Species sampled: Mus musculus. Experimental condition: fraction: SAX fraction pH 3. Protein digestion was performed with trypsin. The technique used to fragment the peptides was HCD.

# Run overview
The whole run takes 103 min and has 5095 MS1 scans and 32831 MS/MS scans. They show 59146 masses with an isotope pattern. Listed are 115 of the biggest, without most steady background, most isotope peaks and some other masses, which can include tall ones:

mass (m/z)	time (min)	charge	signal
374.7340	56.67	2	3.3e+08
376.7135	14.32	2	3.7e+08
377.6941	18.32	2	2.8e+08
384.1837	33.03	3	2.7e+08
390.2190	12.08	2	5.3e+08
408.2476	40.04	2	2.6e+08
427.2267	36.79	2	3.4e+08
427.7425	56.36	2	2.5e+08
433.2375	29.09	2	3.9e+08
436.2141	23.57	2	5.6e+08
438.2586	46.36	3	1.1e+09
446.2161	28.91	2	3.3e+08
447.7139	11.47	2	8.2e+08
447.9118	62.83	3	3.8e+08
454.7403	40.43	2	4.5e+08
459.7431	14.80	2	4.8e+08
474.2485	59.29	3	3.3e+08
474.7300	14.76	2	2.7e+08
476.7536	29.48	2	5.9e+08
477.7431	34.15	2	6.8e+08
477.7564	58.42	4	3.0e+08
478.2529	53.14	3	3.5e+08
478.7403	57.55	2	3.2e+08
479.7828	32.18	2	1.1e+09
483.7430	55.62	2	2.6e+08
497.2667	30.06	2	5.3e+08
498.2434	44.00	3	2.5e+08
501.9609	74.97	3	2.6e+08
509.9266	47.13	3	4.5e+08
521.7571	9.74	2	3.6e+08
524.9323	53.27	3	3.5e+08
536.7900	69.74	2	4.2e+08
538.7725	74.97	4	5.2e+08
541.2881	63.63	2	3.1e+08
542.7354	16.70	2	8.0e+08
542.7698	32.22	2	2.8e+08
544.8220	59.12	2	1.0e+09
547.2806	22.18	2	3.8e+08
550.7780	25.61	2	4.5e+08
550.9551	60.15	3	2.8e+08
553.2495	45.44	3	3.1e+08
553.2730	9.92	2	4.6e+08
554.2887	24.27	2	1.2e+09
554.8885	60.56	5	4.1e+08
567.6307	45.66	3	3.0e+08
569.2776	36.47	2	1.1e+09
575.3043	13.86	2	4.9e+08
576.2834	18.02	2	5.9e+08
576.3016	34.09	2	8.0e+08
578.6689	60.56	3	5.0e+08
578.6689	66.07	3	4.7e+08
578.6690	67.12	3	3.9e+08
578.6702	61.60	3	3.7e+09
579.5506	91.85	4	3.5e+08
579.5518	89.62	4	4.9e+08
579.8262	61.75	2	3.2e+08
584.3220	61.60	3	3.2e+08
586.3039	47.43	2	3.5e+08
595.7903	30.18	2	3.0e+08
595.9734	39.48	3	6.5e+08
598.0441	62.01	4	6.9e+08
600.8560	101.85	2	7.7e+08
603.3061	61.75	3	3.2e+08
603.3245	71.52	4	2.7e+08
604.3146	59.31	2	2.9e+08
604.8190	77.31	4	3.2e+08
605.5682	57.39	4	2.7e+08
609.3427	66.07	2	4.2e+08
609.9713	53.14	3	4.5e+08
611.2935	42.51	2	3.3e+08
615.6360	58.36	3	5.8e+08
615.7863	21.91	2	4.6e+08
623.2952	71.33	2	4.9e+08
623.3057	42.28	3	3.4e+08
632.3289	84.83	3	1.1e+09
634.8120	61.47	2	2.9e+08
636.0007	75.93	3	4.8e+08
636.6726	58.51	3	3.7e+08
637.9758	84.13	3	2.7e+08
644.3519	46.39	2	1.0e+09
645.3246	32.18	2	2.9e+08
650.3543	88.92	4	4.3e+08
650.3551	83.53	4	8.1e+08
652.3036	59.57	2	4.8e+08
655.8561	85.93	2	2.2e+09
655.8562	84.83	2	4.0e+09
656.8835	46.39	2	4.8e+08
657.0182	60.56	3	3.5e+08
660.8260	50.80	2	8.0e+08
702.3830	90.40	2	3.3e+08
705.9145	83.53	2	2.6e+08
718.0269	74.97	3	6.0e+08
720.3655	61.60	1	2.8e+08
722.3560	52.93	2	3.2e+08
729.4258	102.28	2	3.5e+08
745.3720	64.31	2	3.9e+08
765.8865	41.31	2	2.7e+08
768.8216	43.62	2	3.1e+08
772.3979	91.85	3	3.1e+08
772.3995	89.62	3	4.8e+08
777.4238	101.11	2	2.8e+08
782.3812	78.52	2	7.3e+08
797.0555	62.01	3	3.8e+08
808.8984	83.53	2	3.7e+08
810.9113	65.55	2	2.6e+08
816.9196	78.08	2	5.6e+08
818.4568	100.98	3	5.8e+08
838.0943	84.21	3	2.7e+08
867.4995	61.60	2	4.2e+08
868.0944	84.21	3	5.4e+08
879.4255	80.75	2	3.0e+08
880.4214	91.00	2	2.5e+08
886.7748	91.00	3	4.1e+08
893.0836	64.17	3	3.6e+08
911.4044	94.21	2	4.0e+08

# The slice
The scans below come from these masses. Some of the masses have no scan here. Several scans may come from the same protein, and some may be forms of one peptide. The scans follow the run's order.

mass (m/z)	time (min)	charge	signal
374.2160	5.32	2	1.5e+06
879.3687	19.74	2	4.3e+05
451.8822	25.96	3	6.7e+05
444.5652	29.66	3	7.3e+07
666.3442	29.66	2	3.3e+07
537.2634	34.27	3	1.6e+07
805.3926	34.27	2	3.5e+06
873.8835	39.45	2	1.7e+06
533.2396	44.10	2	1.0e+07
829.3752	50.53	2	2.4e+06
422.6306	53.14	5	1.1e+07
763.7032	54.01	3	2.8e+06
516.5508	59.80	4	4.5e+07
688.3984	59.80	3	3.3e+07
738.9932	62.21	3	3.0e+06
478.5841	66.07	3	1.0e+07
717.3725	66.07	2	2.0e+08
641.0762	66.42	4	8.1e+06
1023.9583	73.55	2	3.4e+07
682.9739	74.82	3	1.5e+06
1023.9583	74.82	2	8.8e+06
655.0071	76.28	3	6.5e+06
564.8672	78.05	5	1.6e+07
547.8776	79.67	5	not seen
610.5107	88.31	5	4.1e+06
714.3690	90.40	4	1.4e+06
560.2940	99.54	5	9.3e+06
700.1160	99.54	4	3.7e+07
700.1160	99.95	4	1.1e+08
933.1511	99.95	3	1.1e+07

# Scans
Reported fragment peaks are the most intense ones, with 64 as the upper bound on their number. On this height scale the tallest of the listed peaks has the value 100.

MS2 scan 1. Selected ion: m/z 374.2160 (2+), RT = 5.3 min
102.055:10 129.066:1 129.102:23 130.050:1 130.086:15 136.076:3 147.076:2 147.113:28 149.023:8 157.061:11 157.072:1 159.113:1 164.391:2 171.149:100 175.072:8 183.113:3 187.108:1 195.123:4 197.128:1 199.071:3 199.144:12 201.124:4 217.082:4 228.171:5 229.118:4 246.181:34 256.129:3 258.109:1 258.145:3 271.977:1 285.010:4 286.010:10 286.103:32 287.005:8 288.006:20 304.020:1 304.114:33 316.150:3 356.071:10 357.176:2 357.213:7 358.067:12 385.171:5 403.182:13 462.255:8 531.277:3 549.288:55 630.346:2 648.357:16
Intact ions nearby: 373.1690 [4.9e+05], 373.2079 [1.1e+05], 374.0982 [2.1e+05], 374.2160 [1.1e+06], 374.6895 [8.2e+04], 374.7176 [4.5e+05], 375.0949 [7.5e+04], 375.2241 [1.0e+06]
Call: VVSSEVK, high, 95%
From: Keratin, type I cytoskeletal 20 (Krt20, Q9D312) (or a close relative)
Identified fragments: 102.055 [immonium E] | 129.102 [y(1)-H2O] | 130.086 [y(1)-NH3] | 147.076 [int. SS-CO] | 147.113 [y(1)] | 157.061 [int. SS-H2O] | 159.113 [int. VS-CO] | 171.149 [a(2)] | 175.072 [int. SS] | 187.108 [int. VS] | 199.071 [int. SE-H2O] | 199.144 [b(2)] | 201.124 [int. EV-CO] | 217.082 [int. SE] | 228.171 [y(2)-H2O] | 229.118 [int. EV] | 246.181 [y(2)] | 286.103 [int. SSE-H2O] | 304.114 [int. SSE] | 316.150 [int. SEV] | 357.213 [y(3)-H2O] | 403.182 [int. VSSE] | 462.255 [y(4)] | 531.277 [y(5)-H2O] | 549.288 [y(5)] | 630.346 [y(6)-H2O] | 648.357 [y(6)]

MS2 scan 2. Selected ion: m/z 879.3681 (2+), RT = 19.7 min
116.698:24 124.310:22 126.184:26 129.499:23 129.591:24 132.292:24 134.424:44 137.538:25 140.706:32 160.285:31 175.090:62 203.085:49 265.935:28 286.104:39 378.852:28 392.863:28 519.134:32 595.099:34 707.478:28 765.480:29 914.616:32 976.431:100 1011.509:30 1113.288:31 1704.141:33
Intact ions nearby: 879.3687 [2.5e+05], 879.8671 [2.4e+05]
Call: MASTDEFGSEENQNAK, low, 60%; none of these, low, 40%
From: Methylcytosine dioxygenase TET3 (Tet3, Q8BG87), if the peptide is right
Identified fragments: 175.090 [a(2)] | 203.085 [b(2)] | 976.431 [y(9)]

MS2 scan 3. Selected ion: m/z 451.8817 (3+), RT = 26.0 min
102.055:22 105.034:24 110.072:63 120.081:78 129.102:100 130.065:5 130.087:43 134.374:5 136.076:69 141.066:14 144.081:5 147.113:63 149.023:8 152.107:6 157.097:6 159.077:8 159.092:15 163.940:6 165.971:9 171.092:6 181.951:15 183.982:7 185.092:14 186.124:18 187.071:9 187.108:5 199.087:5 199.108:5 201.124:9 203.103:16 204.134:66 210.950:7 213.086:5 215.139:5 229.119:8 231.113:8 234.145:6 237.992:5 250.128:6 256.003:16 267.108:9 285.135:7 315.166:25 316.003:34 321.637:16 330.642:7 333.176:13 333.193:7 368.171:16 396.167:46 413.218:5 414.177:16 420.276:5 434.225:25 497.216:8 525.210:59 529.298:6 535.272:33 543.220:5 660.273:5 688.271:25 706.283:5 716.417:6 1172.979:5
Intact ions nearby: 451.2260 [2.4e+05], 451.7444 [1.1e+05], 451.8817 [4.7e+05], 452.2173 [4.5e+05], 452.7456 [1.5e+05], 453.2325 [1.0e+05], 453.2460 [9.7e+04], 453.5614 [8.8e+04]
Call: EFHEYLTTEGK, very high, 99%
From: tRNA dimethylallyltransferase (Trit1, Q80UN9)
Identified fragments: 102.055 [a(1)] | 110.072 [immonium H] | 120.081 [immonium F] | 129.102 [y(1)-H2O] | 130.087 [y(1)-NH3] | 136.076 [immonium Y] | 147.113 [y(1)] | 159.077 [int. EG-CO] | 185.092 [int. TT-H2O] | 186.124 [y(2)-H2O] | 187.071 [int. EG] | 187.108 [y(2)-NH3] | 203.103 [int. TT] | 204.134 [y(2)] | 215.139 [int. LT] | 267.108 [int. HE] | 285.135 [int. FH] | 315.166 [y(3)-H2O] | 333.176 [y(3)] | 396.167 [b(3)-H2O] | 414.177 [b(3)] | 434.225 [y(4)] | 525.210 [b(4)-H2O] | 535.272 [y(5)] | 543.220 [b(4)] | 688.271 [b(5)-H2O] | 706.283 [b(5)]

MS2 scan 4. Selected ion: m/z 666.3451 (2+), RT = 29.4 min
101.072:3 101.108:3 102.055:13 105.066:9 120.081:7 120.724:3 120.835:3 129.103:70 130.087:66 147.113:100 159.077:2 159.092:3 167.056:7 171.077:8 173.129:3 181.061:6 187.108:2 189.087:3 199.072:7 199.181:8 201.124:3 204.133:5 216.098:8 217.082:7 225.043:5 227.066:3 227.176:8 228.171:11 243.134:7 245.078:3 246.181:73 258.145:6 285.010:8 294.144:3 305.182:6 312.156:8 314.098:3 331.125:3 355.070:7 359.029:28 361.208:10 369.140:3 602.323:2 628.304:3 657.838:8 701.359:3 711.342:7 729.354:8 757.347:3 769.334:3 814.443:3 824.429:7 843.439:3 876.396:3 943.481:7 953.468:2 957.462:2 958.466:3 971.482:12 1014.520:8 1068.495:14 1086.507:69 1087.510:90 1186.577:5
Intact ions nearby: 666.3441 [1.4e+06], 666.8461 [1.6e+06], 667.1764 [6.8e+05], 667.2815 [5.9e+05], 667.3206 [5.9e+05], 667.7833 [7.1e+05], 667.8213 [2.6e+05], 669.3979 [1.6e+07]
Call: ESLERNLEDVK, very high, 99%
From: Keratin, type I cytoskeletal 20 (Krt20, Q9D312) (or a close relative)
Identified fragments: 101.108 [immonium K] | 102.055 [a(1)] | 129.103 [y(1)-H2O] | 130.087 [y(1)-NH3] | 147.113 [y(1)] | 173.129 [int. SL-CO] | 189.087 [a(2)] | 199.072 [b(2)-H2O] | 201.124 [int. SL] | 217.082 [b(2)] | 227.066 [int. ED-H2O] | 228.171 [y(2)-H2O] | 243.134 [int. LE] | 245.078 [int. ED] | 246.181 [y(2)] | 312.156 [b(3)-H2O] | 361.208 [y(3)] | 657.838 [parent-NH3++] | 701.359 [a(6)] | 711.342 [b(6)-H2O] | 729.354 [b(6)] | 824.429 [b(7)-H2O] | 943.481 [a(8)] | 953.468 [b(8)-H2O] | 971.482 [b(8)] | 1068.495 [b(9)-H2O] | 1086.507 [b(9)] | 1087.510 [b(9) 13C]

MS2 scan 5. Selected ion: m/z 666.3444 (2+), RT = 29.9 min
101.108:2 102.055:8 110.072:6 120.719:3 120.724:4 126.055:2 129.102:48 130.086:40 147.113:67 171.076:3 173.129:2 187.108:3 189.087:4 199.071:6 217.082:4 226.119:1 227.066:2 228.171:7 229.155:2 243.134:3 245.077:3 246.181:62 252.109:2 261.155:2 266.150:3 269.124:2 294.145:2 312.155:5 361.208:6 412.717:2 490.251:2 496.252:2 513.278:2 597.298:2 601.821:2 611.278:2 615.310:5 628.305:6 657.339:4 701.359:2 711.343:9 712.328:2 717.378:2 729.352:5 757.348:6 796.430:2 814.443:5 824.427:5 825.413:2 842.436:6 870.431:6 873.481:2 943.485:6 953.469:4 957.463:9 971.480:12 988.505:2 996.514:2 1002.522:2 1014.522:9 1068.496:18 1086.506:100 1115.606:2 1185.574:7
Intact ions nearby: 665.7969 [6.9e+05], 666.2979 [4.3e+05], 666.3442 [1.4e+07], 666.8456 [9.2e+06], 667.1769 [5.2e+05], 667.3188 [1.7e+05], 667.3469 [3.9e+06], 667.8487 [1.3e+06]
Same precursor as scan 4. The peaks in common include scan 4's b(2), b(6), b(8), b(9), y(1), y(2) and y(3).
Call: ESLERNLEDVK, very high, 99%
From: Keratin, type I cytoskeletal 20 (Krt20, Q9D312) (or a close relative)
Identified fragments: 101.108 [immonium K] | 102.055 [a(1)] | 129.102 [y(1)-H2O] | 130.086 [y(1)-NH3] | 147.113 [y(1)] | 189.087 [a(2)] | 199.071 [b(2)-H2O] | 217.082 [b(2)] | 227.066 [int. ED-H2O] | 228.171 [y(2)-H2O] | 229.155 [y(2)-NH3] | 243.134 [int. LE] | 245.077 [int. ED] | 246.181 [y(2)] | 312.155 [b(3)-H2O] | 361.208 [y(3)] | 412.717 [b(7)-H2O++] | 490.251 [y(4)] | 513.278 [int. LERN] | 597.298 [b(5)-H2O] | 601.821 [y(10)++] | 615.310 [b(5)] | 657.339 [parent-H2O++] | 701.359 [a(6)] | 711.343 [b(6)-H2O] | 712.328 [b(6)-NH3] | 717.378 [y(6)] | 729.352 [b(6)] | 814.443 [a(7)] | 824.427 [b(7)-H2O] | 825.413 [b(7)-NH3] | 842.436 [b(7)] | 873.481 [y(7)] | 943.485 [a(8)] | 953.469 [b(8)-H2O] | 971.480 [b(8)] | 1002.522 [y(8)] | 1068.496 [b(9)-H2O] | 1086.506 [b(9)] | 1115.606 [y(9)] | 1185.574 [b(10)]

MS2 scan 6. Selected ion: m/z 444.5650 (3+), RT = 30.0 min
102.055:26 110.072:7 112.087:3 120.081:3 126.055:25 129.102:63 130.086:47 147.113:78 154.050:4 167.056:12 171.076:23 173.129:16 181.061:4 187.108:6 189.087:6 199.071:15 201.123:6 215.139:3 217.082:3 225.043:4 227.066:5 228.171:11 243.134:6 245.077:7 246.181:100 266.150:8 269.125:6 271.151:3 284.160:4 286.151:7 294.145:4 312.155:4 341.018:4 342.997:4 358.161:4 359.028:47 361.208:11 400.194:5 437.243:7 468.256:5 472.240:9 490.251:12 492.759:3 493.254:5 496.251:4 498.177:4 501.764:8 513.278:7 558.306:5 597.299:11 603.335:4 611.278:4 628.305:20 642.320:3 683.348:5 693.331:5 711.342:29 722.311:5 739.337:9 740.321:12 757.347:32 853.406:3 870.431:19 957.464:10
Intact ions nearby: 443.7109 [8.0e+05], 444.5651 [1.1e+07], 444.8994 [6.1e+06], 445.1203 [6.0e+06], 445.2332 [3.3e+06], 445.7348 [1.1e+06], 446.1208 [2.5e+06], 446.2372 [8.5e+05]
The same neutral mass as scan 5, at another charge and at about the same time. Shared peaks include scan 5's b(2), y(1), y(2), y(3) and y(4).
Call: ESLERNLEDVK, very high, 99%
From: Keratin, type I cytoskeletal 20 (Krt20, Q9D312) (or a close relative)
Identified fragments: 102.055 [a(1)] | 112.087 [immonium R-NH3] | 129.102 [y(1)-H2O] | 130.086 [y(1)-NH3] | 147.113 [y(1)] | 173.129 [int. SL-CO] | 189.087 [a(2)] | 199.071 [b(2)-H2O] | 201.123 [int. SL] | 215.139 [int. LE-CO] | 217.082 [b(2)] | 227.066 [int. ED-H2O] | 228.171 [y(2)-H2O] | 243.134 [int. LE] | 245.077 [int. ED] | 246.181 [y(2)] | 271.151 [int. RN] | 286.151 [int. ER] | 312.155 [b(3)-H2O] | 358.161 [int. LED] | 361.208 [y(3)] | 400.194 [int. ERN] | 437.243 [y(7)++] | 472.240 [y(4)-H2O] | 490.251 [y(4)] | 492.759 [y(8)-H2O++] | 493.254 [y(8)-NH3++] | 501.764 [y(8)++] | 513.278 [int. LERN] | 558.306 [y(9)++] | 597.299 [b(5)-H2O] | 603.335 [y(5)] | 711.342 [b(6)-H2O]

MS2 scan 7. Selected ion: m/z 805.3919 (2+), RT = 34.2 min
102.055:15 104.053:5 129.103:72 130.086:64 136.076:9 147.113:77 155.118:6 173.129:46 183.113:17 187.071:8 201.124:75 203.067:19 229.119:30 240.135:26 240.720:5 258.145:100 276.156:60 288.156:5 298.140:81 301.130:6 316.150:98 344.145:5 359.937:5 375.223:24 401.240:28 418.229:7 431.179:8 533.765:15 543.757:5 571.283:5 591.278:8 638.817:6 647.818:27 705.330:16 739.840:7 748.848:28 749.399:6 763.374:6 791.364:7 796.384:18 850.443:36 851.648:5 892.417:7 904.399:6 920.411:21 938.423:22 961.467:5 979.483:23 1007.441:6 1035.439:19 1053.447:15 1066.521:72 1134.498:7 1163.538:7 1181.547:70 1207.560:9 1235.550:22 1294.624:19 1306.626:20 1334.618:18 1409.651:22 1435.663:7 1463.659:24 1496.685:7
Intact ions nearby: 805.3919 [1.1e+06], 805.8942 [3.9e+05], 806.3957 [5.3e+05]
Call: LSDLDSETRSMVEK, very high, 99%
From: Nuclear migration protein nudC (Nudc, O35685)
Identified fragments: 102.055 [immonium E] | 104.053 [immonium M] | 129.103 [y(1)-H2O] | 130.086 [y(1)-NH3] | 147.113 [y(1)] | 173.129 [a(2)] | 183.113 [b(2)-H2O] | 201.124 [b(2)] | 203.067 [int. SD] | 229.119 [int. DL] | 258.145 [y(2)-H2O] | 276.156 [y(2)] | 288.156 [a(3)] | 298.140 [b(3)-H2O] | 316.150 [b(3)] | 344.145 [int. DLD] | 375.223 [y(3)] | 431.179 [int. SDLD] | 533.765 [y(9)++] | 543.757 [b(10)-H2O++] | 591.278 [y(10)++] | 638.817 [y(11)-H2O++] | 647.818 [y(11)++] | 705.330 [y(12)++] | 739.840 [y(13)-H2O++] | 748.848 [y(13)++] | 749.399 [y(6)] | 796.384 [parent-H2O++] | 850.443 [y(7)] | 961.467 [y(8)-H2O] | 979.483 [y(8)] | 1066.521 [y(9)] | 1163.538 [y(10)-H2O] | 1181.547 [y(10)] | 1207.560 [a(11)] | 1235.550 [b(11)] | 1294.624 [y(11)] | 1306.626 [a(12)] | 1334.618 [b(12)] | 1409.651 [y(12)] | 1435.663 [a(13)] | 1463.659 [b(13)] | 1496.685 [y(13)]

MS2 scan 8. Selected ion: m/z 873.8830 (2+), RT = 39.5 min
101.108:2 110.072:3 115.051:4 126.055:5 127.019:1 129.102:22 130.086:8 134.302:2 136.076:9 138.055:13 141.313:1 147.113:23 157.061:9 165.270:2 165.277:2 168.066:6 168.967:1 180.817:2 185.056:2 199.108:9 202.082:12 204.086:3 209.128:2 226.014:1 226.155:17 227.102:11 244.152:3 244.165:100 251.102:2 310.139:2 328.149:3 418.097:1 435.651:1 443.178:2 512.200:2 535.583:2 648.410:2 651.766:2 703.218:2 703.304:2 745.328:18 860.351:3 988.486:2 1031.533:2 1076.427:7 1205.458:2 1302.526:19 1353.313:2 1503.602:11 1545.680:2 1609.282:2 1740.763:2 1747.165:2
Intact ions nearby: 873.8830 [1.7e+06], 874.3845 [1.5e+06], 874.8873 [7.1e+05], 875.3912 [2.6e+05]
Call: SNPETDDYRYFDPK, high, 90%
From: Sec1 family domain-containing protein 1 (Scfd1, Q8BRF7)
Identified fragments: 101.108 [immonium K] | 129.102 [y(1)-H2O] | 130.086 [y(1)-NH3] | 136.076 [immonium Y] | 147.113 [y(1)] | 185.056 [b(2)-NH3] | 199.108 [int. PE-CO] | 202.082 [b(2)] | 226.155 [y(2)-H2O] | 227.102 [int. PE] | 244.165 [y(2)] | 310.139 [int. PET-H2O] | 328.149 [int. PET] | 443.178 [int. PETD] | 512.200 [b(5)-NH3] | 988.486 [y(7)] | 1503.602 [b(12)] | 1545.680 [y(12)]

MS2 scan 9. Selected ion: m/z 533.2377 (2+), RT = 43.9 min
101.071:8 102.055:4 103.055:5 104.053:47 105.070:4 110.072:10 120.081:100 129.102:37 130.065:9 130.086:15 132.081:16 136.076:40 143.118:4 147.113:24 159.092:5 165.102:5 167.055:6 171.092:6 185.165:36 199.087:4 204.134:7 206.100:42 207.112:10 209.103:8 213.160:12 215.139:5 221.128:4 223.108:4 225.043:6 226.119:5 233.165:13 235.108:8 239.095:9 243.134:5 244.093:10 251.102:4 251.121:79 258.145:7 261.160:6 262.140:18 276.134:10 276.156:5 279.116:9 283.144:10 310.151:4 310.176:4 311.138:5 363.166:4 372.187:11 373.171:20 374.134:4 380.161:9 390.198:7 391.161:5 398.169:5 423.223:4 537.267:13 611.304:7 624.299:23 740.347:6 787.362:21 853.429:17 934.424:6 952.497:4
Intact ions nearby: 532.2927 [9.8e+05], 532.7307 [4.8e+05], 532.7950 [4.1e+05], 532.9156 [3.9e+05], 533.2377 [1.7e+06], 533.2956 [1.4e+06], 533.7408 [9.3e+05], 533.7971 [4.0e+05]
Call: MFYSFQDK, very high, 99%
From: Serine/threonine-protein kinase 38 (Stk38, Q91VJ4) (or a close relative)
Identified fragments: 101.071 [immonium Q] | 104.053 [immonium M] | 120.081 [immonium F] | 129.102 [y(1)-H2O] | 130.086 [y(1)-NH3] | 136.076 [immonium Y] | 147.113 [y(1)] | 207.112 [int. SF-CO] | 223.108 [int. YS-CO] | 235.108 [int. SF] | 244.093 [int. QD] | 251.102 [int. YS] | 251.121 [a(2)] | 262.140 [y(2)] | 276.134 [int. FQ] | 279.116 [b(2)] | 283.144 [int. FY-CO] | 311.138 [int. FY] | 363.166 [int. SFQ] | 372.187 [y(3)-H2O] | 373.171 [y(3)-NH3] | 380.161 [int. FYS-H2O] | 390.198 [y(3)] | 391.161 [int. FQD] | 398.169 [int. FYS] | 537.267 [y(4)] | 624.299 [y(5)] | 787.362 [y(6)] | 934.424 [y(7)]
Likely also present: IVLETSFEK, 2+, precursor 533.29. Ions: 213.160 [b(2)] | 276.156 [y(2)] | 423.223 [y(3)] | 611.304 [y(5)] | 740.347 [y(6)] | 853.429 [y(7)] | 952.497 [y(8)]

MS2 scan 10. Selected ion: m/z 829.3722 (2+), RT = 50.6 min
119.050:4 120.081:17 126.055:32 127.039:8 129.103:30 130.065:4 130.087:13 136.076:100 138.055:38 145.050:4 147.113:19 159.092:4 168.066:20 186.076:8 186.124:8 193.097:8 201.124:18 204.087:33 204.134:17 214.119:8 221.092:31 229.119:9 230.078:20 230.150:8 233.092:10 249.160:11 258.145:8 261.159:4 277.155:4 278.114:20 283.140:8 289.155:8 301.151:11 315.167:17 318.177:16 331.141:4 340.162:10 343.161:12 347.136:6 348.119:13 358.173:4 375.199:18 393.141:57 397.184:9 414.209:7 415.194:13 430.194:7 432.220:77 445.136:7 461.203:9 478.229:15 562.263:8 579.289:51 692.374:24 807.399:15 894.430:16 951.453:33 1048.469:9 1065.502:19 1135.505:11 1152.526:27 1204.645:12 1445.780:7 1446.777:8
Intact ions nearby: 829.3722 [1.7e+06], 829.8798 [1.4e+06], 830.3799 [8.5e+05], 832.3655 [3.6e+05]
Call: YGGDLSNGSDLFGGNGK, high, 90%
From: Keratin, type I cytoskeletal 20 (Krt20, Q9D312) (or a close relative)
Identified fragments: 120.081 [immonium F] | 129.103 [y(1)-H2O] | 130.087 [y(1)-NH3] | 136.076 [immonium Y] | 147.113 [y(1)] | 186.124 [y(2)-H2O] | 193.097 [a(2)] | 201.124 [int. LS] | 204.134 [y(2)] | 221.092 [b(2)] | 229.119 [int. DL] | 230.078 [int. GGD] | 261.159 [int. LF] | 278.114 [b(3)] | 301.151 [y(3)-NH3] | 315.167 [int. LSN] | 318.177 [y(3)] | 343.161 [int. GGDL] | 358.173 [y(4)-NH3] | 375.199 [y(4)] | 393.141 [b(4)] | 415.194 [y(5)-NH3] | 430.194 [int. DLSN] | 432.220 [y(5)] | 562.263 [y(6)-NH3] | 579.289 [y(6)] | 692.374 [y(7)] | 807.399 [y(8)] | 894.430 [y(9)] | 951.453 [y(10)] | 1048.469 [y(11)-NH3] | 1065.502 [y(11)] | 1135.505 [y(12)-NH3] | 1152.526 [y(12)]

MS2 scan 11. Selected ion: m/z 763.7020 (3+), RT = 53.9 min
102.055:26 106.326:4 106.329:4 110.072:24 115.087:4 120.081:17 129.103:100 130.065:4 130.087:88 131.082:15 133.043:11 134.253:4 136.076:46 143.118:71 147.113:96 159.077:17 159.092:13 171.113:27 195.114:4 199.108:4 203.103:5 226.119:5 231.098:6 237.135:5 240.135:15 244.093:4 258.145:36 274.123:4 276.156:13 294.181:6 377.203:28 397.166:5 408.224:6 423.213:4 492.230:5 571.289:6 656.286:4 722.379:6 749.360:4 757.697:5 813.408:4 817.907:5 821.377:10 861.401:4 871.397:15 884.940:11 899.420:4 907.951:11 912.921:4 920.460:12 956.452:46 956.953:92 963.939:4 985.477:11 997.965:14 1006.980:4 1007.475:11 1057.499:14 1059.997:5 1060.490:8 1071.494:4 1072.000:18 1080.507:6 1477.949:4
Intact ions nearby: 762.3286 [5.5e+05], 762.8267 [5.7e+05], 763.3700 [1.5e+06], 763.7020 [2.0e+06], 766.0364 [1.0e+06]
Call: AVTGPC[+57.0215]RAAFPRWYYDTEK selected as M+1, high, 85%; none of these, very low, 15%
From: Kunitz-type protease inhibitor 2 (Spint2, Q9WU03)
Identified fragments: 102.055 [immonium E] | 120.081 [immonium F] | 129.103 [y(1)-H2O] | 130.087 [y(1)-NH3] | 131.082 [int. TG-CO] | 133.043 [immonium C(cam)] | 136.076 [immonium Y] | 143.118 [a(2)] | 147.113 [y(1)] | 159.077 [int. TG] | 159.092 [immonium W] | 171.113 [b(2)] | 203.103 [int. TE-CO] | 231.098 [int. TE] | 258.145 [y(2)-H2O] | 276.156 [y(2)] | 377.203 [y(3)] | 408.224 [b(5)-H2O] | 492.230 [y(4)] | 757.697 [parent-NH3+++] | 813.408 [b(8)] | 956.452 [b(16)++] | 956.953 [b(16)++ 13C] | 997.965 [b(17)-H2O++] | 1006.980 [b(17)++] | 1007.475 [b(17)++ 13C] | 1071.494 [b(18)++] | 1072.000 [b(18)++ 13C]

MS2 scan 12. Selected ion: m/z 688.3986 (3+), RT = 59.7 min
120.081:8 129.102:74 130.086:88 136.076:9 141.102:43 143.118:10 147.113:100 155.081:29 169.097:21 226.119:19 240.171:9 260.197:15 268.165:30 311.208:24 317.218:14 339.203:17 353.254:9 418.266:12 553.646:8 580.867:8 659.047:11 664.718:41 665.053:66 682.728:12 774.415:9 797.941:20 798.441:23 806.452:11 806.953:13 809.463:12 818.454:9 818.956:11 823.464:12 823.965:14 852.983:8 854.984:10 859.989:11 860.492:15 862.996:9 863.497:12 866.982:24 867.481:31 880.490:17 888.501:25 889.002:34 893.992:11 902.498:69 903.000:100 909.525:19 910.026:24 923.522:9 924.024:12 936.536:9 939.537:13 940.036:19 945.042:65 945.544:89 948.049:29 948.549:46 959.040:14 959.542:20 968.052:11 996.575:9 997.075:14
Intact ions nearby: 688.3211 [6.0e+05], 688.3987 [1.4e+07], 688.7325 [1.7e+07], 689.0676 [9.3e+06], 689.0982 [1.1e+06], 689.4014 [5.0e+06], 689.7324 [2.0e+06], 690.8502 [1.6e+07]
Call: APGIIPRISVREPMQTGIK, very high, 99%
From: ATP synthase F(1) complex subunit alpha, mitochondrial (Atp5f1a, Q03265)
Identified fragments: 129.102 [y(1)-H2O] | 130.086 [y(1)-NH3] | 141.102 [a(2)] | 147.113 [y(1)] | 169.097 [b(2)] | 226.119 [b(3)] | 260.197 [y(2)] | 268.165 [int. PGI] | 311.208 [a(4)] | 317.218 [y(3)] | 339.203 [b(4)] | 418.266 [y(4)] | 580.867 [b(11)++] | 664.718 [y(18)+++] | 665.053 [y(18)+++ 13C] | 682.728 [parent-NH3+++] | 774.415 [y(7)] | 797.941 [y(14)-NH3++] | 798.441 [y(14)-NH3++ 13C] | 806.452 [y(14)++] | 806.953 [y(14)++ 13C] | 823.464 [b(15)++] | 823.965 [b(15)++ 13C] | 862.996 [y(15)++] | 863.497 [y(15)++ 13C] | 893.992 [b(17)-NH3++] | 902.498 [b(17)++] | 903.000 [b(17)++ 13C] | 939.537 [y(17)-NH3++] | 940.036 [y(17)-NH3++ 13C] | 948.049 [y(17)++] | 948.549 [y(17)++ 13C] | 959.040 [b(18)++] | 959.542 [b(18)++ 13C] | 996.575 [y(18)++] | 997.075 [y(18)++ 13C]

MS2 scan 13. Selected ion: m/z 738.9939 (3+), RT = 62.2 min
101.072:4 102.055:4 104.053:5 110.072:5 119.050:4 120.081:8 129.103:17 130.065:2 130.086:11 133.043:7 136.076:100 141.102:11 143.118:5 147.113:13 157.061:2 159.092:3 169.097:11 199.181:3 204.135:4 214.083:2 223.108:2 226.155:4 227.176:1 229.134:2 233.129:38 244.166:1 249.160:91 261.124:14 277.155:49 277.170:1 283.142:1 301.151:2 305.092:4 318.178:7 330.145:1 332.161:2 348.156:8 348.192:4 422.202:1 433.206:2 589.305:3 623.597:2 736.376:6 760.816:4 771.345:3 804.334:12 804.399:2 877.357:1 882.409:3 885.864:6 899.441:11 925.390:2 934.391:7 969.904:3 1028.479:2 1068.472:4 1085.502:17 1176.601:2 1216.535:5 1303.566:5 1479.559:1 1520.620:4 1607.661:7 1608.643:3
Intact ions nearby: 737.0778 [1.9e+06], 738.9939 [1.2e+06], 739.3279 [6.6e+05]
Call: YLAPYSGC[+57.0215]SMGEYFRDNGK, very high, 99%
From: ATP synthase F(1) complex subunit alpha, mitochondrial (Atp5f1a, Q03265)
Identified fragments: 102.055 [immonium E] | 104.053 [immonium M] | 120.081 [immonium F] | 129.103 [y(1)-H2O] | 130.086 [y(1)-NH3] | 133.043 [immonium C(cam)] | 136.076 [immonium Y] | 141.102 [int. AP-CO] | 147.113 [y(1)] | 169.097 [int. AP] | 204.135 [y(2)] | 233.129 [int. PY-CO] | 249.160 [a(2)] | 261.124 [int. PY] | 277.155 [b(2)] | 301.151 [y(3)-NH3] | 305.092 [int. SGC[+57.0215]] | 318.178 [y(3)] | 330.145 [int. PYS-H2O] | 332.161 [int. APY] | 348.156 [int. PYS] | 348.192 [b(3)] | 433.206 [y(4)] | 589.305 [y(5)] | 736.376 [y(6)] | 760.816 [y(13)++] | 804.334 [y(14)++] | 877.357 [y(15)-NH3++] | 882.409 [y(7)-NH3] | 885.864 [y(15)++] | 899.441 [y(7)] | 925.390 [y(16)-H2O++] | 934.391 [y(16)++] | 969.904 [y(17)++] | 1028.479 [y(8)] | 1068.472 [y(9)-NH3] | 1085.502 [y(9)] | 1216.535 [y(10)] | 1303.566 [y(11)] | 1520.620 [y(13)] | 1607.661 [y(14)] | 1608.643 [b(14)-H2O]

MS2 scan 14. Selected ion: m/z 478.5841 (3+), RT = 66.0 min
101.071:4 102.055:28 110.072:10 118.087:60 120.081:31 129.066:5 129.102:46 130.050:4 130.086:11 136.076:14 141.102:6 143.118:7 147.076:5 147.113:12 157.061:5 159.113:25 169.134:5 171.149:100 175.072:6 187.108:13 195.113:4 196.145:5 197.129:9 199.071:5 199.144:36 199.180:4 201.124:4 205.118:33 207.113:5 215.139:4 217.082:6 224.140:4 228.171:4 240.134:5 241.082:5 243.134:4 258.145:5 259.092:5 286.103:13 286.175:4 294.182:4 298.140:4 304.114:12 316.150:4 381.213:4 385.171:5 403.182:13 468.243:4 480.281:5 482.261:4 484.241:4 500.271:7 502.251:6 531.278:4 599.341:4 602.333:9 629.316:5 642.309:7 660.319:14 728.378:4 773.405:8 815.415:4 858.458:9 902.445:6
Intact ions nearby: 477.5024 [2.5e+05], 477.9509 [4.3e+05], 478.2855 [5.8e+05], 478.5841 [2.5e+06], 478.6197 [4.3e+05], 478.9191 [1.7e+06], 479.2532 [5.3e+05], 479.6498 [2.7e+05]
Call: VVSSEVKEIEESV, very high, 99%
From: Keratin, type I cytoskeletal 20 (Krt20, Q9D312) (or a close relative)
Identified fragments: 102.055 [immonium E] | 118.087 [y(1)] | 171.149 [a(2)] | 187.108 [y(2)-H2O] | 199.144 [b(2)] | 205.118 [y(2)] | 286.103 [int. SSE-H2O] | 286.175 [b(3)] | 304.114 [int. SSE] | 316.150 [y(3)-H2O] | 403.182 [int. VSSE] | 484.241 [b(5)-H2O] | 500.271 [int. KEIE] | 502.251 [b(5)] | 815.415 [y(7)-H2O] | 858.458 [b(8)]

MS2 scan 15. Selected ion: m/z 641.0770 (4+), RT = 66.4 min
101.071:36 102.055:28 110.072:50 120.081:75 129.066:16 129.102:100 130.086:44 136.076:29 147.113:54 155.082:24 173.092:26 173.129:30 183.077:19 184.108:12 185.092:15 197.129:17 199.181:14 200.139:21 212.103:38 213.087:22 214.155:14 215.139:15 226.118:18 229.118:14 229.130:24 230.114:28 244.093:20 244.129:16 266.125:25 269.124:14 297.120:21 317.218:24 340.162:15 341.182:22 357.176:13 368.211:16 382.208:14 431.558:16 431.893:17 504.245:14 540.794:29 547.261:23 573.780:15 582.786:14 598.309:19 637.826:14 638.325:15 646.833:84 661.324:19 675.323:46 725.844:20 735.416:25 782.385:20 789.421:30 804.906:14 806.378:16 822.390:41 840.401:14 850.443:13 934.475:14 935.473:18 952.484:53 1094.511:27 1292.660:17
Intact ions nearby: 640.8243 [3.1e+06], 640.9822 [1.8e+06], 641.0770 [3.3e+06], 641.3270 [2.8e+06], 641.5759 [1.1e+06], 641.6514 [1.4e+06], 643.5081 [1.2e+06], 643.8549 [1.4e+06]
Call: not identified
Part of the spectrum fits: AGTQIENIDEDFRDGLK, 3+, precursor 640.98. Ions: 129.066 [b(2)] | 147.113 [y(1)] | 230.114 [b(3)] | 317.218 [y(3)] | 735.416 [y(6)] | 850.443 [y(7)] | 1094.511 [y(9)]

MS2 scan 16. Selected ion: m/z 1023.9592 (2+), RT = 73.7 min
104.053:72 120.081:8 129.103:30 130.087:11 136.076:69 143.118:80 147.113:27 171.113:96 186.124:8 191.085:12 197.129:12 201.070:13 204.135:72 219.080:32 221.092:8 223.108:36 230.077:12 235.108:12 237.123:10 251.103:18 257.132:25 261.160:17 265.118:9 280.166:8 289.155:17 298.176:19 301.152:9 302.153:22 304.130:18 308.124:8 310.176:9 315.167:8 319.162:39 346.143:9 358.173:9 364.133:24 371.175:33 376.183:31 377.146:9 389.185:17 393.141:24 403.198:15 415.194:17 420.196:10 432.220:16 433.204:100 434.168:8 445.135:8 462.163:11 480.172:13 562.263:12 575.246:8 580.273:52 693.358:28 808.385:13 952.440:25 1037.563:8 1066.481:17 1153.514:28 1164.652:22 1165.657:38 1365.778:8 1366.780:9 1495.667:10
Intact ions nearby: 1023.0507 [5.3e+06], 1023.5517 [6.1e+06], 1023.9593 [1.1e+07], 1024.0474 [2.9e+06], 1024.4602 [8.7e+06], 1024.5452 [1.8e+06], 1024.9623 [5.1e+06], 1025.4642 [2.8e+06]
Call: AVMSYGGDLSNGSDLFGGN[+0.9840]GK, very high, 99%
From: Keratin, type I cytoskeletal 20 (Krt20, Q9D312) (or a close relative)
Identified fragments: 104.053 [immonium M] | 120.081 [immonium F] | 129.103 [y(1)-H2O] | 130.087 [y(1)-NH3] | 136.076 [immonium Y] | 143.118 [a(2)] | 147.113 [y(1)] | 171.113 [b(2)] | 186.124 [y(2)-H2O] | 191.085 [int. MS-CO] | 201.070 [int. MS-H2O] | 204.135 [y(2)] | 219.080 [int. MS] | 221.092 [int. YG] | 223.108 [int. SY-CO] | 230.077 [int. GGD] | 251.103 [int. SY] | 261.160 [int. LF] | 301.152 [y(3)-H2O] | 302.153 [b(3)] | 308.124 [int. SYG] | 315.167 [int. LSN] | 319.162 [y(3)] | 358.173 [y(4)-H2O] | 371.175 [b(4)-H2O] | 376.183 [y(4)] | 377.146 [int. FGGN[+0.9840]] | 389.185 [b(4)] | 393.141 [int. YGGD] | 433.204 [y(5)] | 580.273 [y(6)] | 693.358 [y(7)] | 808.385 [y(8)] | 952.440 [y(10)] | 1066.481 [y(11)] | 1153.514 [y(12)] | 1495.667 [y(16)]

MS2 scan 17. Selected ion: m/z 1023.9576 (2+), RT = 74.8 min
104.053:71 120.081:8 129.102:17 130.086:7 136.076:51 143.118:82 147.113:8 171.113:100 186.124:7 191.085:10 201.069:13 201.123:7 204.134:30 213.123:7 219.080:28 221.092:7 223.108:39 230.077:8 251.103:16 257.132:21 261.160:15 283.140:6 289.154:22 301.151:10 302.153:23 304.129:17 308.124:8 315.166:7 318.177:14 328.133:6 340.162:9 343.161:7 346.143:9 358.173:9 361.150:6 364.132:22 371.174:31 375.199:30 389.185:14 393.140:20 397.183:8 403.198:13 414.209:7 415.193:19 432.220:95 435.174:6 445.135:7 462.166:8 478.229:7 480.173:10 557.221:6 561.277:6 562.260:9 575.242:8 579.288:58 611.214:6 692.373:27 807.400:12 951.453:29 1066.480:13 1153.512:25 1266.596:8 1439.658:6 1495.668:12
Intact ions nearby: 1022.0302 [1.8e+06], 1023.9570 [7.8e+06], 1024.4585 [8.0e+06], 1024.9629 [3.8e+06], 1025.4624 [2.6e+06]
The same precursor as scan 16. A modification may sit on another residue here, which would move the fragments between the two sites. Shared peaks include scan 16's b(2), b(3), b(4), y(1), y(2), y(11), y(12) and y(16).
Call: AVMSYGGDLSN[+0.9840]GSDLFGGNGK, very high, 99%
From: Keratin, type I cytoskeletal 20 (Krt20, Q9D312) (or a close relative)
Identified fragments: 104.053 [immonium M] | 120.081 [immonium F] | 129.102 [y(1)-H2O] | 130.086 [y(1)-NH3] | 136.076 [immonium Y] | 143.118 [a(2)] | 147.113 [y(1)] | 171.113 [b(2)] | 186.124 [y(2)-H2O] | 191.085 [int. MS-CO] | 201.069 [int. MS-H2O] | 201.123 [int. LS] | 204.134 [y(2)] | 219.080 [int. MS] | 221.092 [int. YG] | 223.108 [int. SY-CO] | 230.077 [int. GGD] | 251.103 [int. SY] | 261.160 [int. LF] | 301.151 [y(3)-NH3] | 302.153 [b(3)] | 308.124 [int. SYG] | 318.177 [y(3)] | 343.161 [int. GGDL] | 358.173 [y(4)-NH3] | 371.174 [b(4)-H2O] | 375.199 [y(4)] | 389.185 [b(4)] | 393.140 [int. YGGD] | 415.193 [y(5)-NH3] | 432.220 [y(5)] | 562.260 [y(6)-NH3] | 579.288 [y(6)] | 692.373 [y(7)] | 807.400 [y(8)] | 951.453 [y(10)] | 1066.480 [y(11)] | 1153.512 [y(12)] | 1266.596 [y(13)] | 1495.668 [y(16)]

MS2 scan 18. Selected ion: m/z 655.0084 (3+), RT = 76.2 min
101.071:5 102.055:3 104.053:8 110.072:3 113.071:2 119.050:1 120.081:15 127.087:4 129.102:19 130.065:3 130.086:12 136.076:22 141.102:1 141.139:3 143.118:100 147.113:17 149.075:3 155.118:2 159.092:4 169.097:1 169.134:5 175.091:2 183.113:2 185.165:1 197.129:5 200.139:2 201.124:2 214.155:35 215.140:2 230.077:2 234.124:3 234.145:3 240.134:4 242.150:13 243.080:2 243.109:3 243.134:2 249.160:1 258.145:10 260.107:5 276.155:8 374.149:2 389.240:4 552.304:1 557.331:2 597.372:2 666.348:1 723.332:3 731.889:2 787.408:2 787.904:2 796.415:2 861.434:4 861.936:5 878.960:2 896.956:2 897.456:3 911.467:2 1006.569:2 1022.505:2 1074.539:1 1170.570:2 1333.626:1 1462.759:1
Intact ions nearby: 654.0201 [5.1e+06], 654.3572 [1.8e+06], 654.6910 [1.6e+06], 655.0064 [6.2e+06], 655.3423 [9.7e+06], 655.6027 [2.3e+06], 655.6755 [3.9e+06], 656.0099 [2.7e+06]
Call: [+57.0215]-LAMQNLNDRLANYLEK, high, 85%; none of these, very low, 15%
From: Keratin, type I cytoskeletal 20 (Krt20, Q9D312) (or a close relative)
Identified fragments: 101.071 [immonium Q] | 102.055 [immonium E] | 104.053 [immonium M] | 129.102 [y(1)-H2O] | 130.086 [y(1)-NH3] | 136.076 [immonium Y] | 143.118 [a(1)] | 147.113 [y(1)] | 214.155 [a(2)] | 215.140 [int. LE-CO] | 230.077 [int. ND] | 242.150 [b(2)] | 243.109 [int. QN] | 243.134 [int. LE] | 258.145 [y(2)-H2O] | 260.107 [int. MQ] | 276.155 [y(2)] | 374.149 [int. MQN] | 389.240 [y(3)] | 552.304 [y(4)] | 666.348 [y(5)] | 731.889 [y(12)++] | 787.408 [y(13)-NH3++] | 787.904 [y(13)-NH3++ 13C] | 861.434 [y(14)++] | 861.936 [y(14)++ 13C] | 896.956 [y(15)++] | 897.456 [y(15)++ 13C] | 1006.569 [y(8)] | 1462.759 [y(12)]

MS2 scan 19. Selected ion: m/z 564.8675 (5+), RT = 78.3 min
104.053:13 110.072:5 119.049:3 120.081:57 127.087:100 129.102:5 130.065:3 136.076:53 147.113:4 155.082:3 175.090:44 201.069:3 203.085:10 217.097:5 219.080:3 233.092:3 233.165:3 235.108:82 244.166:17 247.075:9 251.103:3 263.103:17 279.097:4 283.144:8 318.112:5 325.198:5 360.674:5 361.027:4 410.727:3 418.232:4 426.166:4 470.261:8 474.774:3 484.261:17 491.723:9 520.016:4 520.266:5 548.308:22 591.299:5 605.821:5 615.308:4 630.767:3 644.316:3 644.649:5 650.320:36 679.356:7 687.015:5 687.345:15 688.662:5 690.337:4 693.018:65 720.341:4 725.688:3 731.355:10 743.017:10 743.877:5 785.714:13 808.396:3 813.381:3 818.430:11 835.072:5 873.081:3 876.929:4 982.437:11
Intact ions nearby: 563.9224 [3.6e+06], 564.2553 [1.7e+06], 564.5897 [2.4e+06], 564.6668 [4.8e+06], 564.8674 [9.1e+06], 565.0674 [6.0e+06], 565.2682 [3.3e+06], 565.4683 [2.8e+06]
Call: no confident match

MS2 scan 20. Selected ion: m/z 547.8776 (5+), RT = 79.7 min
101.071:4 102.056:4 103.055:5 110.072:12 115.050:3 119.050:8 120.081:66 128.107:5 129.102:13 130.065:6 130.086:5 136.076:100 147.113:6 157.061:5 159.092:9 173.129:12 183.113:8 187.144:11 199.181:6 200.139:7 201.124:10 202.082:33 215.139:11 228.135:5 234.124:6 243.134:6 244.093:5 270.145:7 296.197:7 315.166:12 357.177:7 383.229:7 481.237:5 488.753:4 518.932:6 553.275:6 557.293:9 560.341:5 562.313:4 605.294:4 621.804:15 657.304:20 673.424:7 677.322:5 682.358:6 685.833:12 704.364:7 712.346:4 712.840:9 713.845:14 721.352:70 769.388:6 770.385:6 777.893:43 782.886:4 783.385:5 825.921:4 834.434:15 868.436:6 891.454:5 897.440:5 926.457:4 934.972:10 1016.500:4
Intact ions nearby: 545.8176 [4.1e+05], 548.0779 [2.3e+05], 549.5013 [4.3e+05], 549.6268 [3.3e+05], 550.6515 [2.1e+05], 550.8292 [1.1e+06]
Call: VTLENFYSNLIAQHEEREMRQK, very high, 99%
From: Serine/threonine-protein kinase 38 (Stk38, Q91VJ4)
Identified fragments: 101.071 [immonium Q] | 102.056 [immonium E] | 110.072 [immonium H] | 120.081 [immonium F] | 129.102 [y(1)-H2O] | 130.086 [y(1)-NH3] | 136.076 [immonium Y] | 147.113 [y(1)] | 173.129 [a(2)] | 183.113 [b(2)-H2O] | 187.144 [int. TL-CO] | 200.139 [int. NL-CO] | 201.124 [b(2)] | 202.082 [int. SN] | 215.139 [int. TL] | 228.135 [int. NL] | 243.134 [int. LE] | 244.093 [int. EN] | 296.197 [b(3)-H2O] | 315.166 [int. SNL] | 357.177 [int. LEN] | 481.237 [y(11)+++] | 488.753 [y(7)++] | 518.932 [y(12)+++] | 553.275 [y(8)++] | 557.293 [b(5)] | 562.313 [y(4)] | 621.804 [y(9)++] | 677.322 [y(10)-NH3++] | 685.833 [y(10)++] | 704.364 [b(6)] | 712.346 [y(11)-H2O++] | 712.840 [y(11)-NH3++] | 721.352 [y(11)++] | 777.893 [y(12)++] | 825.921 [y(13)-NH3++] | 834.434 [y(13)++] | 891.454 [y(14)++] | 926.457 [y(15)-NH3++] | 934.972 [y(15)++] | 1016.500 [y(16)++]

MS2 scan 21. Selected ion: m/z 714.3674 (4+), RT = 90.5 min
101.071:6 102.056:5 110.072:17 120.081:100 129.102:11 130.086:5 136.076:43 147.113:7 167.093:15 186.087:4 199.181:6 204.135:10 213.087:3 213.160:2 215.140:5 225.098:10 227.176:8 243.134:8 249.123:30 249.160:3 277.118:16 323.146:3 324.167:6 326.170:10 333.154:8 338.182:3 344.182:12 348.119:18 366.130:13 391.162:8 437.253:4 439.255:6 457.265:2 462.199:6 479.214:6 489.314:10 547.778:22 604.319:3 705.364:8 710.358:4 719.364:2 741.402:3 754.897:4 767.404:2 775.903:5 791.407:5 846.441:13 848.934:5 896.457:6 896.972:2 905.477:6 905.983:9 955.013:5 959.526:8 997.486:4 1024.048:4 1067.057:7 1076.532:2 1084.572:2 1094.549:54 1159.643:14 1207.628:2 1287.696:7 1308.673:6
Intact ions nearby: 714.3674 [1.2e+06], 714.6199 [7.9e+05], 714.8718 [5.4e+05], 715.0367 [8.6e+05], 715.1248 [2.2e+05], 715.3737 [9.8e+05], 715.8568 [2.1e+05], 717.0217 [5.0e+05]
Call: FENAFLSHVISQH[+57.0215]QSLLGNIRSDGK, high, 90%
From: ATP synthase F(1) complex subunit alpha, mitochondrial (Atp5f1a, Q03265)
Identified fragments: 101.071 [immonium Q] | 102.056 [immonium E] | 110.072 [immonium H] | 120.081 [immonium F] | 129.102 [y(1)-H2O] | 130.086 [y(1)-NH3] | 147.113 [y(1)] | 186.087 [int. NA] | 199.181 [int. LL-CO] | 204.135 [y(2)] | 213.160 [int. VI] | 225.098 [int. SH] | 227.176 [int. LL] | 249.123 [a(2)] | 277.118 [b(2)] | 323.146 [int. QH[+57.0215]] | 324.167 [int. SHV] | 333.154 [int. NAF] | 338.182 [int. LSH] | 391.162 [b(3)] | 437.253 [int. LSHV] | 462.199 [b(4)] | 741.402 [y(13)++] | 846.441 [y(8)] | 848.934 [y(15)++] | 896.972 [y(16)-NH3++] | 905.477 [y(16)++] | 905.983 [y(16)++ 13C] | 955.013 [y(17)++] | 959.526 [y(9)] | 1067.057 [y(19)++] | 1159.643 [y(11)] | 1287.696 [y(12)]

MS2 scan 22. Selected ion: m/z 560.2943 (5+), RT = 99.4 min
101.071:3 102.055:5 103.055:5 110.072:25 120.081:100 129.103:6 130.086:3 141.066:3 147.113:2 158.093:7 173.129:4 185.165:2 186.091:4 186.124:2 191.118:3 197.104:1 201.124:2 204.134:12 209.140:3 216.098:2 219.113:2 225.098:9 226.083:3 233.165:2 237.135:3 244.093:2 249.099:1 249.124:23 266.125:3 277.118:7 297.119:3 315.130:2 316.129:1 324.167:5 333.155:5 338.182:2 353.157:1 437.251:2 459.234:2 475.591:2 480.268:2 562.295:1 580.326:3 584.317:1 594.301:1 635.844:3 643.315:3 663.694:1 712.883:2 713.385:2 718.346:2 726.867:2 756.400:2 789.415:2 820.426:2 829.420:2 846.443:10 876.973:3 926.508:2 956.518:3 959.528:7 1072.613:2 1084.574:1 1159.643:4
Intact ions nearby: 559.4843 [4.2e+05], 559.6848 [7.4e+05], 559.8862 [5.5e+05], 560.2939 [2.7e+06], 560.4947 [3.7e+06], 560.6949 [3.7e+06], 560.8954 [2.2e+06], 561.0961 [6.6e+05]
Against scan 21, this peptide measures about 57.01 Da lighter. The peaks in common include scan 21's b(2), y(1), y(2), y(8), y(9) and y(11). Shifted by that mass, divided by the ion's charge: scan 21's y(13)++ to 712.883, y(15)++ to 820.426, y(16)++ to 876.973, y(17)++ to 926.508.
Call: FENAFLSHVISQHQSLLGNIRSDGK, very high, 99%
From: ATP synthase F(1) complex subunit alpha, mitochondrial (Atp5f1a, Q03265)
Identified fragments: 101.071 [immonium Q] | 102.055 [immonium E] | 110.072 [immonium H] | 120.081 [immonium F] | 129.103 [y(1)-H2O] | 130.086 [y(1)-NH3] | 147.113 [y(1)] | 173.129 [int. LS-CO] | 186.124 [y(2)-H2O] | 191.118 [int. AF-CO] | 197.104 [int. SH-CO] | 201.124 [int. LS] | 204.134 [y(2)] | 209.140 [int. HV-CO] | 216.098 [int. SQ] | 219.113 [int. AF] | 225.098 [int. SH] | 226.083 [int. EN-H2O] | 237.135 [int. HV] | 244.093 [int. EN] | 249.124 [a(2)] | 266.125 [int. QH] | 277.118 [b(2)] | 297.119 [int. ENA-H2O] | 315.130 [int. ENA] | 324.167 [int. SHV] | 333.155 [int. NAF] | 338.182 [int. LSH] | 353.157 [int. SQH] | 437.251 [int. LSHV] | 475.591 [y(13)+++] | 480.268 [y(9)++] | 562.295 [y(5)] | 580.326 [y(11)++] | 635.844 [y(12)-NH3++] | 663.694 [y(18)+++] | 712.883 [y(13)++] | 713.385 [y(13)++ 13C] | 789.415 [y(7)] | 820.426 [y(15)++] | 829.420 [y(8)-NH3] | 846.443 [y(8)] | 876.973 [y(16)++] | 926.508 [y(17)++] | 959.528 [y(9)] | 1072.613 [y(10)] | 1159.643 [y(11)]

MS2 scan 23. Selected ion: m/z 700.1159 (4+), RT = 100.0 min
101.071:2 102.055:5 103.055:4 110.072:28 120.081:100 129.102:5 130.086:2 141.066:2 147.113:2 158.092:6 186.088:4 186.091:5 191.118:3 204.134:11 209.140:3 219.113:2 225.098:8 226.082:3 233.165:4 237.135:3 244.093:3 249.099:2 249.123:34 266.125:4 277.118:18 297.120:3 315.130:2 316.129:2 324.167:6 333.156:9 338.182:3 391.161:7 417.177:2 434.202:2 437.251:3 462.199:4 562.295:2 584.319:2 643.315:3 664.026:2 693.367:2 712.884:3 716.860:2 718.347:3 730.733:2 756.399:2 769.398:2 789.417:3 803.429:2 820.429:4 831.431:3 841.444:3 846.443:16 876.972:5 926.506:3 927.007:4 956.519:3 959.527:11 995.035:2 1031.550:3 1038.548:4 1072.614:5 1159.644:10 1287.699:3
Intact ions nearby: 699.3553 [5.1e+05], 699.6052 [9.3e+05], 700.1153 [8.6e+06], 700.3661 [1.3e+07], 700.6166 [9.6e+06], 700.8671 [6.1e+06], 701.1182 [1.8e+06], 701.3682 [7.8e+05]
The same neutral mass as scan 22, at another charge. Shared peaks include that scan's y(8), y(9), y(10), y(11), y(13)++, y(15)++, y(16)++ and y(17)++.
Call: FENAFLSHVISQHQSLLGNIRSDGK, very high, 99%
From: ATP synthase F(1) complex subunit alpha, mitochondrial (Atp5f1a, Q03265)
Identified fragments: 101.071 [immonium Q] | 102.055 [immonium E] | 110.072 [immonium H] | 120.081 [immonium F] | 129.102 [y(1)-H2O] | 130.086 [y(1)-NH3] | 147.113 [y(1)] | 158.092 [int. NA-CO] | 186.088 [int. NA] | 191.118 [int. AF-CO] | 204.134 [y(2)] | 209.140 [int. HV-CO] | 219.113 [int. AF] | 225.098 [int. SH] | 226.082 [int. EN-H2O] | 237.135 [int. HV] | 244.093 [int. EN] | 249.123 [a(2)] | 266.125 [int. QH] | 277.118 [b(2)] | 297.120 [int. ENA-H2O] | 315.130 [int. ENA] | 324.167 [int. SHV] | 333.156 [int. NAF] | 338.182 [int. LSH] | 391.161 [b(3)] | 434.202 [a(4)] | 437.251 [int. LSHV] | 462.199 [b(4)] | 562.295 [y(5)] | 712.884 [y(13)++] | 789.417 [y(7)] | 820.429 [y(15)++] | 846.443 [y(8)] | 876.972 [y(16)++] | 926.506 [y(17)++] | 927.007 [y(17)++ 13C] | 959.527 [y(9)] | 995.035 [y(18)++] | 1038.548 [y(19)++] | 1072.614 [y(10)] | 1159.644 [y(11)] | 1287.699 [y(12)]

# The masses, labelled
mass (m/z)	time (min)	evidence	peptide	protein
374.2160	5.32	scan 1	VVSSEVK	Krt20 (or a close relative)
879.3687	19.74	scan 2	MASTDEFGSEENQNAK (uncertain)	Tet3, if the peptide is right
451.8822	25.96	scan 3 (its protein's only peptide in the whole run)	EFHEYLTTEGK	Trit1 (rests on one peptide)
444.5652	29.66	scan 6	ESLERNLEDVK	Krt20 (or a close relative)
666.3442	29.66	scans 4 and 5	ESLERNLEDVK	Krt20 (or a close relative)
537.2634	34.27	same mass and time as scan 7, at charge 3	LSDLDSETRSMVEK	Nudc
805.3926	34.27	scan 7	LSDLDSETRSMVEK	Nudc
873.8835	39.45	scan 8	SNPETDDYRYFDPK	Scfd1
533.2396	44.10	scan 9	MFYSFQDK	Stk38 (or a close relative)
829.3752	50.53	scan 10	YGGDLSNGSDLFGGNGK	Krt20 (or a close relative)
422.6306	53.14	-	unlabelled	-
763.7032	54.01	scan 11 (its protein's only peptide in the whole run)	AVTGPC[+57.0215]RAAFPRWYYDTEK selected as M+1	Spint2 (rests on one peptide)
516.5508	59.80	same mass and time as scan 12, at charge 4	APGIIPRISVREPMQTGIK	Atp5f1a
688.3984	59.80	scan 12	APGIIPRISVREPMQTGIK	Atp5f1a
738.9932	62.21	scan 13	YLAPYSGC[+57.0215]SMGEYFRDNGK	Atp5f1a
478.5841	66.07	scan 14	VVSSEVKEIEESV	Krt20 (or a close relative)
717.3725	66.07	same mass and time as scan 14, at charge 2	VVSSEVKEIEESV	Krt20 (or a close relative)
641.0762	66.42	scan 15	unlabelled	-
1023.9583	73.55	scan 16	AVMSYGGDLSNGSDLFGGN[+0.9840]GK	Krt20 (or a close relative)
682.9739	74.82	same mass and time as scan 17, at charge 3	AVMSYGGDLSN[+0.9840]GSDLFGGNGK	Krt20 (or a close relative)
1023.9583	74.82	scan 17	AVMSYGGDLSN[+0.9840]GSDLFGGNGK	Krt20 (or a close relative)
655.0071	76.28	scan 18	[+57.0215]-LAMQNLNDRLANYLEK	Krt20 (or a close relative)
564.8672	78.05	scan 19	unlabelled	-
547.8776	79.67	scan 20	VTLENFYSNLIAQHEEREMRQK	Stk38
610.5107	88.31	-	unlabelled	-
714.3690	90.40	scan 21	FENAFLSHVISQH[+57.0215]QSLLGNIRSDGK	Atp5f1a
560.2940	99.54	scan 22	FENAFLSHVISQHQSLLGNIRSDGK	Atp5f1a
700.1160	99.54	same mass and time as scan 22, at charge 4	FENAFLSHVISQHQSLLGNIRSDGK	Atp5f1a
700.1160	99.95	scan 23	FENAFLSHVISQHQSLLGNIRSDGK	Atp5f1a
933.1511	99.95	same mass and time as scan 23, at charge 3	FENAFLSHVISQHQSLLGNIRSDGK	Atp5f1a

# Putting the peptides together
- Scans 1, 4, 5, 6, 10, 14, 16, 17 and 18: 6 peptides of Keratin, type I cytoskeletal 20 (Krt20, Q9D312). These scans cover residues 58-94, 315-325 and 419-431 of its 431 residues.
- Scans 9 and 20: 2 peptides of Serine/threonine-protein kinase 38 (Stk38, Q91VJ4). These scans cover residues 25-46 and 152-159 of its 465 residues. 1 of the peptides could also come from a close relative.
- Scans 12, 13, 21, 22 and 23: 3 peptides of ATP synthase F(1) complex subunit alpha, mitochondrial (Atp5f1a, Q03265). These scans cover residues 176-194, 287-305 and 507-531 of its 553 residues.